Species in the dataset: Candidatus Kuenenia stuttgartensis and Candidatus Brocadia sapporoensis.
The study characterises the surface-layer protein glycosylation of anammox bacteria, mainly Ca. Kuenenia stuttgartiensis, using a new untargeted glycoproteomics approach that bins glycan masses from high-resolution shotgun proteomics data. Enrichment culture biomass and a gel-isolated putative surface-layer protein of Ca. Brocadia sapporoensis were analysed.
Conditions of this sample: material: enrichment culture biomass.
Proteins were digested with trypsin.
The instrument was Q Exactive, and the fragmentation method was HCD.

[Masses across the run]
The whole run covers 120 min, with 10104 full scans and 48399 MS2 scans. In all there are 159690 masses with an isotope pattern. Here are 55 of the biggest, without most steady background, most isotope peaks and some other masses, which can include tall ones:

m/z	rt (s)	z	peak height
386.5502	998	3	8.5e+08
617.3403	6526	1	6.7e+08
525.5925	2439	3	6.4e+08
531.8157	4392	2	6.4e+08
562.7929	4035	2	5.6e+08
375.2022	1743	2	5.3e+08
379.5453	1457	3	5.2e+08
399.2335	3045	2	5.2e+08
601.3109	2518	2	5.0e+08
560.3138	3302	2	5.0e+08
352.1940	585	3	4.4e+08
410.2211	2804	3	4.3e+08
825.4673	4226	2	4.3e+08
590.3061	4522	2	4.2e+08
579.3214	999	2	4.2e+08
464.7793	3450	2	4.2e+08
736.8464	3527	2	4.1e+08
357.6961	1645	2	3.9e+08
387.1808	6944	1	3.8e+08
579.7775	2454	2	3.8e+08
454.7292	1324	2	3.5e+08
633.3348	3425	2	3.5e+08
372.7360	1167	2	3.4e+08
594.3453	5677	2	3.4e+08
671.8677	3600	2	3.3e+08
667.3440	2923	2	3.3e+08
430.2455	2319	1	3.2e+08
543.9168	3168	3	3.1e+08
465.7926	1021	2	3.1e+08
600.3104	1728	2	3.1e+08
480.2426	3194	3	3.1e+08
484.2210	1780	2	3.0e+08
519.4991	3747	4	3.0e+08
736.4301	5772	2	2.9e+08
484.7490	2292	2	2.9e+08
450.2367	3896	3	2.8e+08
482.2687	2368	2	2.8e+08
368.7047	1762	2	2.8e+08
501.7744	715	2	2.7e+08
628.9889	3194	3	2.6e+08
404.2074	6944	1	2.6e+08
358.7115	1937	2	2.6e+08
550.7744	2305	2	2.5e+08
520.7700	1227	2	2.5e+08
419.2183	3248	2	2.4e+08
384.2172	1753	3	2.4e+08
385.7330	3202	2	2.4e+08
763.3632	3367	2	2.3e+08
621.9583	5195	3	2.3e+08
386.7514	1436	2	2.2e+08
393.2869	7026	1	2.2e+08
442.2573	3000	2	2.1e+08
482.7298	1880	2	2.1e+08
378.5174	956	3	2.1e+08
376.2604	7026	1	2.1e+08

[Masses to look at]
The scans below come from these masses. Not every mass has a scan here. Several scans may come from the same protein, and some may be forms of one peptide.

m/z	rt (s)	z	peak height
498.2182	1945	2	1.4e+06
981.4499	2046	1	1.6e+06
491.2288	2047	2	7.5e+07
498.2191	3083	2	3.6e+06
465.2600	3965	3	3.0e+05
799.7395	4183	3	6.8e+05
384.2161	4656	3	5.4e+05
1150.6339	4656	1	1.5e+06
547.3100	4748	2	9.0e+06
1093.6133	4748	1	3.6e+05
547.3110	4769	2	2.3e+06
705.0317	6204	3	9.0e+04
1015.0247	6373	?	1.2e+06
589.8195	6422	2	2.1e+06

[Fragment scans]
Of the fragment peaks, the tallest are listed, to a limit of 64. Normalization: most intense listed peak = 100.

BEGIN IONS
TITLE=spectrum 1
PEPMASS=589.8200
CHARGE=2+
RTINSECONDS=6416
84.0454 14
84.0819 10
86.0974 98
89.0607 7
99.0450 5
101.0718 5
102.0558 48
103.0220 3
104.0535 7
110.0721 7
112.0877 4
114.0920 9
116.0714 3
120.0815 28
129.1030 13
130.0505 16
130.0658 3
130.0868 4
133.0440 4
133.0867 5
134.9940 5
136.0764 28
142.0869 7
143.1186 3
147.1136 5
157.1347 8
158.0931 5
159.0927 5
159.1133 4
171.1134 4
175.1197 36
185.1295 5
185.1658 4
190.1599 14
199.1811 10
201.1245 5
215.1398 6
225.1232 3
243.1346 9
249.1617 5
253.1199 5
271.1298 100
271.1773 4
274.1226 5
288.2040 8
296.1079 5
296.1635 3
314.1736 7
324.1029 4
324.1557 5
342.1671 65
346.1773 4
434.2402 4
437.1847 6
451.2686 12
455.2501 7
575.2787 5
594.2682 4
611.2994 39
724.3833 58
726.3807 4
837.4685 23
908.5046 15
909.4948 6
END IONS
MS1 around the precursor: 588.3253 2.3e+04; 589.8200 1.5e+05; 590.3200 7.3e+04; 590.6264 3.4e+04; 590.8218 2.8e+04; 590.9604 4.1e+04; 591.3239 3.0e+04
What each peak is:
175.12 y1
288.20 y2
451.27 y3
611.30 y4
724.38 y5
837.47 y6
908.50 y7
142.09 b1
271.13 b2
342.17 b3
455.25 b4
158.09 y1-17
271.18 y2-17
434.24 y3-17
594.27 y4-17
253.12 b2-18
324.16 b3-18
114.09 a1
243.13 a2
314.17 a3
157.13 int. AL-28
185.13 int. AL
274.12 int. IC[Carbamidomethyl]
296.11 int. C[Carbamidomethyl]Y-28
324.10 int. C[Carbamidomethyl]Y
437.18 int. IC[Carbamidomethyl]Y
84.05 Imm-E-18
86.10 Imm-L/I
102.06 Imm-E
112.09 Imm-R-17
133.04 Imm-C(cam)
136.08 Imm-Y
ID: [Formyl]-LEALIC[Carbamidomethyl]YIR
Match probability: 0.85
Competing matches: another sequence or form, 0.15
Source protein: Hydrazine synthase subunit gamma (kuste2860, Q1Q0T3, Kuenenia stuttgartiensis)

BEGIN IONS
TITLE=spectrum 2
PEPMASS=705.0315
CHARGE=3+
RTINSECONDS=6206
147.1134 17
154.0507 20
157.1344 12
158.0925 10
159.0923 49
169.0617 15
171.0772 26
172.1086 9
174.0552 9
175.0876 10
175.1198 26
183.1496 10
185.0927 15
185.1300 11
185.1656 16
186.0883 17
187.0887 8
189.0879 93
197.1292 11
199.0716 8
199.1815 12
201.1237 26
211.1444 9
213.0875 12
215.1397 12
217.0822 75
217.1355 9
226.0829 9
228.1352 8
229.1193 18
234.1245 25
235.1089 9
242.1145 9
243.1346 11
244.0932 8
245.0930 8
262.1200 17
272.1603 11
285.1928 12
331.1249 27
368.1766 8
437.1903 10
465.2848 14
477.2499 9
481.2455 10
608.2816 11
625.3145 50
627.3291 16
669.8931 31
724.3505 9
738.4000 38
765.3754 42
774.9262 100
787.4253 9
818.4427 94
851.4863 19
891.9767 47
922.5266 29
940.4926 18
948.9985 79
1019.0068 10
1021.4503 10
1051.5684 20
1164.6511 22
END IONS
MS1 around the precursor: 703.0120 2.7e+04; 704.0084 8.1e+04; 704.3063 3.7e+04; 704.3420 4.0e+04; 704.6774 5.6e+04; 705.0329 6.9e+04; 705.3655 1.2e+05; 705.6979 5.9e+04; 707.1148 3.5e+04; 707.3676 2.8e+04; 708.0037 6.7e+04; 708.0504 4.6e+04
What each peak is:
465.28 y3
625.31 y4
738.40 y5
851.49 y6
922.53 y7
1051.57 y8
1164.65 y9
774.93 y12^2
818.44 y13^2
891.98 y14^2
949.00 y15^2
217.08 b2
331.12 b3
172.11 y1-17
285.19 y2-17
940.49 y15-17^2
199.07 b2-18
189.09 a2
157.13 int. AL-28
185.09 int. SP
185.13 int. AL
215.14 int. LE-28
226.08 int. EN-18
234.12 int. NF-28
235.11 int. FS
243.13 int. LE
244.09 int. EN
262.12 int. NF
437.19 int. IC[Carbamidomethyl]Y
627.33 int. PMRLE
ID: SENFSPMRLEALIC[Carbamidomethyl]YIR[Methyl]
Match probability: 0.45
Competing matches: another sequence or form, 0.55
Source protein: Hydrazine synthase subunit gamma (kuste2860, Q1Q0T3, Kuenenia stuttgartiensis), if the peptide is right

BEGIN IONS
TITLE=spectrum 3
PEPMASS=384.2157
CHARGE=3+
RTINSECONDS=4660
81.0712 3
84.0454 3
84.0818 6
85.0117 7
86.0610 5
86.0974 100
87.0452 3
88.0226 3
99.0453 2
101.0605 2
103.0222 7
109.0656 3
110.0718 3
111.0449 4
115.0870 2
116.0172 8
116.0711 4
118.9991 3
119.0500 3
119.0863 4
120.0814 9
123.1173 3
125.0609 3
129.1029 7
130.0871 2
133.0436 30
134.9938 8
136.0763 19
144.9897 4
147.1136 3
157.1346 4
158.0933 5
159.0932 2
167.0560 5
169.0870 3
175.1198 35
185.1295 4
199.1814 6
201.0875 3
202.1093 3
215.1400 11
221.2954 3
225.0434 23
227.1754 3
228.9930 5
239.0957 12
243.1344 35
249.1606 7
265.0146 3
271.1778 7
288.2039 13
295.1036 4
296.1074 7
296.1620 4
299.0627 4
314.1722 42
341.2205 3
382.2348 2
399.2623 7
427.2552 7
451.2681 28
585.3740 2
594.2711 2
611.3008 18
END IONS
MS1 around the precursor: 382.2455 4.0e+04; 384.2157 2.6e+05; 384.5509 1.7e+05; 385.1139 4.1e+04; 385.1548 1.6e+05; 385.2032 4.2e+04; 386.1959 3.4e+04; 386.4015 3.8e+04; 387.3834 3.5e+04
Against scan 1, the neutral mass is about 28.00 Da lighter. Recurring here: scan 1's y1, y2, y3 and y4. Shifted by that mass: that scan's b2 to 243.13, b3 to 314.17, b4 to 427.26.
What each peak is:
175.12 y1
288.20 y2
451.27 y3
611.30 y4
243.13 b2
314.17 b3
427.26 b4
158.09 y1-17
271.18 y2-17
594.27 y4-17
296.16 b3-18
215.14 a2
399.26 a4
157.13 int. AL-28
185.13 int. AL
199.18 int. LI-28
201.09 int. EA
227.18 int. LI
84.05 Imm-E-18
86.10 Imm-L/I
133.04 Imm-C(cam)
136.08 Imm-Y
ID: LEALIC[Carbamidomethyl]YIR
Match probability: 0.99
Source protein: Hydrazine synthase subunit gamma (kuste2860, Q1Q0T3, Kuenenia stuttgartiensis)

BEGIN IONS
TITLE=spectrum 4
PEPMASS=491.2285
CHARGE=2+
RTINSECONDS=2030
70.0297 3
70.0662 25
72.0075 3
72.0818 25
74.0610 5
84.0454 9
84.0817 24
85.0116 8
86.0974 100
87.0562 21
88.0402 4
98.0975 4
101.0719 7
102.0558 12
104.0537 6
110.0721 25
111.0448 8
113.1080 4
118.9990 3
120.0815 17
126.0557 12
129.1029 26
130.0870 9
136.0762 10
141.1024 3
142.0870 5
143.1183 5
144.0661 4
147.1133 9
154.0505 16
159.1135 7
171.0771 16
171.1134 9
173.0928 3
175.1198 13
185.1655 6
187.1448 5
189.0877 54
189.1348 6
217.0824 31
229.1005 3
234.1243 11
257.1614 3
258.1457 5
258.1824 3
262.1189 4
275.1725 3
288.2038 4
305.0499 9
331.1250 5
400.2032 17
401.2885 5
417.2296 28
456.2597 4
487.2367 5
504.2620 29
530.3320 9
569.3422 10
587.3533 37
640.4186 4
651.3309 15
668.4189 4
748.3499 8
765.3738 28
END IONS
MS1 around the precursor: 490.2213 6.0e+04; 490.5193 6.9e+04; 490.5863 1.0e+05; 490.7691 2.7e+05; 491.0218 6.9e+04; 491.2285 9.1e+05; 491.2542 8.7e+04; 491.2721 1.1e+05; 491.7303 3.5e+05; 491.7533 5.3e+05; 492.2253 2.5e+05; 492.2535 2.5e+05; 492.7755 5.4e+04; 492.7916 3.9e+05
What each peak is:
189.13 y1
417.23 y3
504.26 y4
651.33 y5
765.37 y6
217.08 b2
331.13 b3
400.20 y3-17
487.24 y4-17
748.35 y6-17
189.09 a2
70.07 Imm-P
84.05 Imm-E-18
87.06 Imm-N
102.06 Imm-E
104.05 Imm-M
120.08 Imm-F
ID: SENFSPMR[Methyl]
Match probability: 0.85
Competing matches: another sequence or form, 0.15
Source protein: Hydrazine synthase subunit gamma (kuste2860, Q1Q0T3, Kuenenia stuttgartiensis)

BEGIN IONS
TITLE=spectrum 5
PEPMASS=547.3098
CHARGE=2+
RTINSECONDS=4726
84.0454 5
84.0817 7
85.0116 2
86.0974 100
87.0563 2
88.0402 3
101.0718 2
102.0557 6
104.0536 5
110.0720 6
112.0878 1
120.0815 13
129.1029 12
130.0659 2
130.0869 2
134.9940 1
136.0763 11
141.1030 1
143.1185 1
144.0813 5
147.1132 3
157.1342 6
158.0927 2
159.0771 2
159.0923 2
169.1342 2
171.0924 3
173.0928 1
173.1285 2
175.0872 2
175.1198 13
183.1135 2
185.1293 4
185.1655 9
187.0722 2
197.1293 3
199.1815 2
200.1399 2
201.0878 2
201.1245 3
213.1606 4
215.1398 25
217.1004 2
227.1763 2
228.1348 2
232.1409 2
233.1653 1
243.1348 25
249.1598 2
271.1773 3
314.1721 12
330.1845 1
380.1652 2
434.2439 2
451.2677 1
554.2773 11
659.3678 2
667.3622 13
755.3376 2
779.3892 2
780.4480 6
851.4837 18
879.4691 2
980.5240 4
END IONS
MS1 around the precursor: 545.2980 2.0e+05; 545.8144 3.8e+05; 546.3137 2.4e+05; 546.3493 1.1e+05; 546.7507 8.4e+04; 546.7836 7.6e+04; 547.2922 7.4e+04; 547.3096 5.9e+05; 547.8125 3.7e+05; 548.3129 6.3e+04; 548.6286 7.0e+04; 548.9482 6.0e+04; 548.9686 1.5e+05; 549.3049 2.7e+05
Against scan 3, the neutral mass is about 57.02 Da lighter. Shared peaks include scan 3's b2, b3, y1 and y3. Moved by the same mass: scan 3's y4 to 554.28.
What each peak is:
175.12 y1
451.27 y3
554.28 y4
667.36 y5
780.45 y6
851.48 y7
980.52 y8
243.13 b2
314.17 b3
158.09 y1-17
271.18 y2-17
434.24 y3-17
215.14 a2
157.13 int. AL-28
173.09 int. EA-28
185.13 int. AL
199.18 int. LI-28
201.09 int. EA
217.10 int. IC
227.18 int. LI
330.18 int. LIC
380.17 int. ICY
84.05 Imm-E-18
86.10 Imm-L/I
102.06 Imm-E
112.09 Imm-R-17
136.08 Imm-Y
ID: LEALICYIR
Match probability: 0.99
Source protein: Hydrazine synthase subunit gamma (kuste2860, Q1Q0T3, Kuenenia stuttgartiensis)

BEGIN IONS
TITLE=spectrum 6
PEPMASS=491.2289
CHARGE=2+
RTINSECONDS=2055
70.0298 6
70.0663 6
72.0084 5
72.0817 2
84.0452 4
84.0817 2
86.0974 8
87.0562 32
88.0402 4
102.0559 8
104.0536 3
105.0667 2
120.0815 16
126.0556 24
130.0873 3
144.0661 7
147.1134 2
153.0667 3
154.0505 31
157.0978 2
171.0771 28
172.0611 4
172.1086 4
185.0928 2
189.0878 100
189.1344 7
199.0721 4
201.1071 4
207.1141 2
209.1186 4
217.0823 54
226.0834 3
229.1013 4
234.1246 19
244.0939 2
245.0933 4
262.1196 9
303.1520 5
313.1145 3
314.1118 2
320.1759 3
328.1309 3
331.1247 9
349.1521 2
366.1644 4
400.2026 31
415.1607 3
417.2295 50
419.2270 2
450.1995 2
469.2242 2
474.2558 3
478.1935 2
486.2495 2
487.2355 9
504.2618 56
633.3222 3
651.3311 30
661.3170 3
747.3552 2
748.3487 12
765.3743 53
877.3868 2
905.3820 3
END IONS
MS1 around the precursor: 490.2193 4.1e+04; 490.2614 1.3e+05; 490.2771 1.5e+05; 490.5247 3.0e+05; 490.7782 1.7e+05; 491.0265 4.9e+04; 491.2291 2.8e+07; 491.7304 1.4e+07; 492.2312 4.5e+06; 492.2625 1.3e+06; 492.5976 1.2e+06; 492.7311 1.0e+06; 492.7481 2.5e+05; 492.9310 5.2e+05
Same precursor as scan 4 and at about the same time. The peaks in common include that scan's b2, b3, y1, y3, y4, y5 and y6.
What each peak is:
189.13 y1
320.18 y2
417.23 y3
504.26 y4
651.33 y5
765.37 y6
217.08 b2
331.12 b3
478.19 b4
172.11 y1-17
303.15 y2-17
400.20 y3-17
486.25 y4-18
487.24 y4-17
633.32 y5-18
747.36 y6-18
748.35 y6-17
877.39 y7-17
199.07 b2-18
313.11 b3-18
189.09 a2
450.20 a4
157.10 int. SP-28
185.09 int. SP
201.11 int. PM-28
226.08 int. EN-18
229.10 int. PM
234.12 int. NF-28
244.09 int. EN
262.12 int. NF
349.15 int. NFS
70.07 Imm-P
84.05 Imm-E-18
87.06 Imm-N
102.06 Imm-E
104.05 Imm-M
120.08 Imm-F
ID: SENFSPMR[Methyl]
Match probability: 0.90
Source protein: Hydrazine synthase subunit gamma (kuste2860, Q1Q0T3, Kuenenia stuttgartiensis)

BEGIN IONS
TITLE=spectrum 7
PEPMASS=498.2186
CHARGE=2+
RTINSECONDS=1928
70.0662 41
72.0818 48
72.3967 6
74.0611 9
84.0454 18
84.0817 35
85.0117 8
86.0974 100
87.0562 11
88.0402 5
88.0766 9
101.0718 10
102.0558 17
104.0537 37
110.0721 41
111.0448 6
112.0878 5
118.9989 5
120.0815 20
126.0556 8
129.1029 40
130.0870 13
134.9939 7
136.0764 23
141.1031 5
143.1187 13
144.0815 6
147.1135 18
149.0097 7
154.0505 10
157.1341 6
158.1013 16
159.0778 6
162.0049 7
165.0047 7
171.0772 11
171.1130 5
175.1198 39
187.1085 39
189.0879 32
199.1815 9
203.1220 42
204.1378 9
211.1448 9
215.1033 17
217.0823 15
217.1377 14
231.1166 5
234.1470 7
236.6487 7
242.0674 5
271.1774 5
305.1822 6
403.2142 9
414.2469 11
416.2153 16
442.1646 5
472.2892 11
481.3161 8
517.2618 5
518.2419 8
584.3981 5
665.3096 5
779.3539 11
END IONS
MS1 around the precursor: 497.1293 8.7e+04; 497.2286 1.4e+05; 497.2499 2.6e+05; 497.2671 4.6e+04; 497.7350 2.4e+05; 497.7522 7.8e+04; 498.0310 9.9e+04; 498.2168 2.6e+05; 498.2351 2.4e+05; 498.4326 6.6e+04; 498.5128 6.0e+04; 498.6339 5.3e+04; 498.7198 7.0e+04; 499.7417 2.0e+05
Compared with scan 6, the neutral mass is about 13.98 Da heavier. Recurring here: that scan's b2. Moved by the same mass: scan 6's y4 to 518.24, y5 to 665.31, y6 to 779.35.
What each peak is:
175.12 y1
403.21 y3
518.24 y4
665.31 y5
779.35 y6
217.08 b2
189.09 a2
70.07 Imm-P
84.05 Imm-E-18
87.06 Imm-N
102.06 Imm-E
104.05 Imm-M
112.09 Imm-R-17
120.08 Imm-F
ID: SENFS[Formyl]PMR
Match probability: 0.75
Competing matches: another sequence or form, 0.25
Source protein: Hydrazine synthase subunit gamma (kuste2860, Q1Q0T3, Kuenenia stuttgartiensis), if the peptide is right

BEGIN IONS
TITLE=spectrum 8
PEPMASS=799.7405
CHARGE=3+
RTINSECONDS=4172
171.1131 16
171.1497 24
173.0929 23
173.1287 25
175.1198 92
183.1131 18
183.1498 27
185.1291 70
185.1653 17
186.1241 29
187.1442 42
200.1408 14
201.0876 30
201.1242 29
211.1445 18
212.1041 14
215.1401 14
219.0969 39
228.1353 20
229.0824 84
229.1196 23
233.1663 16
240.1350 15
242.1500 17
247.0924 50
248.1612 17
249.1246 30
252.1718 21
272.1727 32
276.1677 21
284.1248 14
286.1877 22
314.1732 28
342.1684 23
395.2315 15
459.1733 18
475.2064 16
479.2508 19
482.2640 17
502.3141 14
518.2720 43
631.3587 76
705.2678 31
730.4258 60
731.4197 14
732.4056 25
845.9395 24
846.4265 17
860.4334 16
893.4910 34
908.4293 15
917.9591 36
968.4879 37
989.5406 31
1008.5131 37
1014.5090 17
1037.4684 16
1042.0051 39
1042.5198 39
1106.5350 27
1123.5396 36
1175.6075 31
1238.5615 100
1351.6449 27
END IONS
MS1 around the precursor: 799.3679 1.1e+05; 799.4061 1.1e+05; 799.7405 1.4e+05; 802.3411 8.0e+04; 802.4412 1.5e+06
What each peak is:
175.12 y1
502.31 y4
631.36 y5
732.41 y6
989.54 y9
1175.61 y11
845.94 y15^2
917.96 y17^2
968.49 y18^2
1042.01 y19^2
1106.54 y20^2
185.13 b2
314.17 b3
286.19 y2-17
ID: ALEFTGSPFRN[Deamidated]ADGSLTEAQKR as its M+1 isotope
Match probability: 0.90
Source protein: Hydrazine synthase subunit gamma (kuste2860, Q1Q0T3, Kuenenia stuttgartiensis)

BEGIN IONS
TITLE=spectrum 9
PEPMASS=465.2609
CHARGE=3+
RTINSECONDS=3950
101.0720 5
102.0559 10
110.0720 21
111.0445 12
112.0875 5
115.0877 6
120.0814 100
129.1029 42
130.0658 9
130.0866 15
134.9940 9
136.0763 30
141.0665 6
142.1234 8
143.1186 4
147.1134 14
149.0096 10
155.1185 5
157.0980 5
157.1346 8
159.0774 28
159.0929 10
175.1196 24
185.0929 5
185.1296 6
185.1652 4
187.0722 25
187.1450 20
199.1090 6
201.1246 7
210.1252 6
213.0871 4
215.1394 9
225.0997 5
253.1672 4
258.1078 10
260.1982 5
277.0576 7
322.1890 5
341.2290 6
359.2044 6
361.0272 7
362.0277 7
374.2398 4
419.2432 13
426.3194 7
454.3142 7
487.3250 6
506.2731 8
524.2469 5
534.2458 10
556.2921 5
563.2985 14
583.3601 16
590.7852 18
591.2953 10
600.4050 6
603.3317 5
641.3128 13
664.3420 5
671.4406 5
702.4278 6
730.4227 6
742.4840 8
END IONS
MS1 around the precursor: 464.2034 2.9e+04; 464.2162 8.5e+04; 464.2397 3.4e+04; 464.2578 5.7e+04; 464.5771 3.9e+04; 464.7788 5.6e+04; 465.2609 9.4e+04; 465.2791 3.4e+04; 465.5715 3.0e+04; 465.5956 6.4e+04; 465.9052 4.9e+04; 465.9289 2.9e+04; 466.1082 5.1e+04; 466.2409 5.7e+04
What each peak is:
175.12 y1
322.19 y2
419.24 y3
210.13 y3^2
506.27 y4
563.30 y5
664.34 y6
341.23 b3
454.31 b4
583.36 b5
730.42 b6
253.17 b2-17
426.32 a4
702.43 a6
102.06 Imm-E
112.09 Imm-R-17
120.08 Imm-F
ID: IRALEFTGSPFR
Match probability: 0.99
Source protein: Hydrazine synthase subunit gamma (kuste2860, Q1Q0T3, Kuenenia stuttgartiensis)

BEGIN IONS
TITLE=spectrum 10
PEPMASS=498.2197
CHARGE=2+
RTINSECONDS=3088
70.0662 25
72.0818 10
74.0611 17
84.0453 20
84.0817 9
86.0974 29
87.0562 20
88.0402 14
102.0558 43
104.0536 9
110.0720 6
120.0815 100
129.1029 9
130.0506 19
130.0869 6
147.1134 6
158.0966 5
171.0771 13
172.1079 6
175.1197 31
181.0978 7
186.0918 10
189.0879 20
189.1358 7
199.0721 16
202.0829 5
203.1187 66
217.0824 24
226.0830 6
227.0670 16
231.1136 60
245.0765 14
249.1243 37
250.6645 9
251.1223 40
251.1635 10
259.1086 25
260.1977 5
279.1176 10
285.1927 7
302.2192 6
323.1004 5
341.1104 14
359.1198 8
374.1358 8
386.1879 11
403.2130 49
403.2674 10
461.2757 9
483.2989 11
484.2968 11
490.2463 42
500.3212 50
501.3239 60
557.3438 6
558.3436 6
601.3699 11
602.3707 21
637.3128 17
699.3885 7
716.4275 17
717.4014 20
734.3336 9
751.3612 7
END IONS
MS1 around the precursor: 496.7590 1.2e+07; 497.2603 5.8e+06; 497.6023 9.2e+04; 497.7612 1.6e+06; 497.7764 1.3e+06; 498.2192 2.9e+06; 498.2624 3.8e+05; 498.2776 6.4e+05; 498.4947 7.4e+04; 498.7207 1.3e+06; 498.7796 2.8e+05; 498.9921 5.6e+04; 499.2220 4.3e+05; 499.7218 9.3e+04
What each peak is:
175.12 y1
403.21 y3
490.25 y4
637.31 y5
751.36 y6
245.08 b2
359.12 b3
386.19 y3-17
734.33 y6-17
227.07 b2-18
341.11 b3-18
88.04 a1
217.08 a2
70.07 Imm-P
84.05 Imm-E-18
87.06 Imm-N
102.06 Imm-E
104.05 Imm-M
120.08 Imm-F
ID: [Formyl]-SENFSPMR
Match probability: 0.70
Competing matches: S[Formyl]ENFSPMR, 0.15; another sequence or form, 0.15
The doubt is over which residue is modified.
Source protein: Hydrazine synthase subunit gamma (kuste2860, Q1Q0T3, Kuenenia stuttgartiensis)

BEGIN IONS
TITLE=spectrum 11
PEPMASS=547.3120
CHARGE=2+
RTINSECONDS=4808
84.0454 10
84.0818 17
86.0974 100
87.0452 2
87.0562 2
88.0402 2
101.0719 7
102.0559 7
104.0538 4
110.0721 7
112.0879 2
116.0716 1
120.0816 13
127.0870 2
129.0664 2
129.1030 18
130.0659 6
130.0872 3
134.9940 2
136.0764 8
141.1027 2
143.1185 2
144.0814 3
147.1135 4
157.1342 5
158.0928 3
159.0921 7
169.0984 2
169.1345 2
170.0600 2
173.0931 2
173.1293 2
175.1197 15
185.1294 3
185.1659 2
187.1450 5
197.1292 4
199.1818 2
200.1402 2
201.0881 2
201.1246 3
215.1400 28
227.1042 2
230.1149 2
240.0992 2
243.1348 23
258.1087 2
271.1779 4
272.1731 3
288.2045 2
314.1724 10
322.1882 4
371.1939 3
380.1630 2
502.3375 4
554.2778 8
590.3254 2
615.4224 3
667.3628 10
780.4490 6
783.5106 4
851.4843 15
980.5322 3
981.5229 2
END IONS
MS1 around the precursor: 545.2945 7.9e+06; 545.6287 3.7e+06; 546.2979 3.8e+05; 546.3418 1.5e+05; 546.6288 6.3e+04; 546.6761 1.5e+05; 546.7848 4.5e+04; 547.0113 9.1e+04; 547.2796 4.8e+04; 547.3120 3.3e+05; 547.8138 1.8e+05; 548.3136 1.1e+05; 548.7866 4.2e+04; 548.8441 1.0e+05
The same precursor as scan 5. Shared peaks include that scan's b2, b3, y1, y4, y5, y6, y7 and y8.
What each peak is:
175.12 y1
288.20 y2
554.28 y4
667.36 y5
780.45 y6
851.48 y7
980.53 y8
243.13 b2
314.17 b3
158.09 y1-17
271.18 y2-17
215.14 a2
157.13 int. AL-28
173.09 int. EA-28
185.13 int. AL
201.09 int. EA
380.16 int. ICY
84.05 Imm-E-18
86.10 Imm-L/I
102.06 Imm-E
112.09 Imm-R-17
136.08 Imm-Y
ID: LEALICYIR
Match probability: 0.99
Source protein: Hydrazine synthase subunit gamma (kuste2860, Q1Q0T3, Kuenenia stuttgartiensis)

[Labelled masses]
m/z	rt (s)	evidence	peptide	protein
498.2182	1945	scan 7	SENFS[Formyl]PMR (uncertain)	kuste2860, if the peptide is right
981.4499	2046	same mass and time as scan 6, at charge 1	SENFSPMR[Methyl]	kuste2860
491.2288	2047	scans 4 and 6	SENFSPMR[Methyl]	kuste2860
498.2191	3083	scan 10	[Formyl]-SENFSPMR (site uncertain)	kuste2860
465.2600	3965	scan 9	IRALEFTGSPFR	kuste2860
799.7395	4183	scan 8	ALEFTGSPFRN[Deamidated]ADGSLTEAQKR as its M+1 isotope	kuste2860
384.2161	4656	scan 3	LEALIC[Carbamidomethyl]YIR	kuste2860
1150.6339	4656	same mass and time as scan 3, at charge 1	LEALIC[Carbamidomethyl]YIR	kuste2860
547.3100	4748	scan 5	LEALICYIR	kuste2860
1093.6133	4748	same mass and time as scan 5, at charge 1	LEALICYIR	kuste2860
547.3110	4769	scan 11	LEALICYIR	kuste2860
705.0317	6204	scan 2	SENFSPMRLEALIC[Carbamidomethyl]YIR[Methyl] (only a guess)	kuste2860, if the peptide is right
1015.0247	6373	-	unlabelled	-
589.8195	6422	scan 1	[Formyl]-LEALIC[Carbamidomethyl]YIR	kuste2860

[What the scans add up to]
- Scans 1, 3, 4, 5, 6, 8, 9, 10 and 11: 4 peptides of Hydrazine synthase subunit gamma (kuste2860, Q1Q0T3, Kuenenia stuttgartiensis). These scans cover residues 175-213 of its 353 residues. Scans 2 and 7 may belong here too.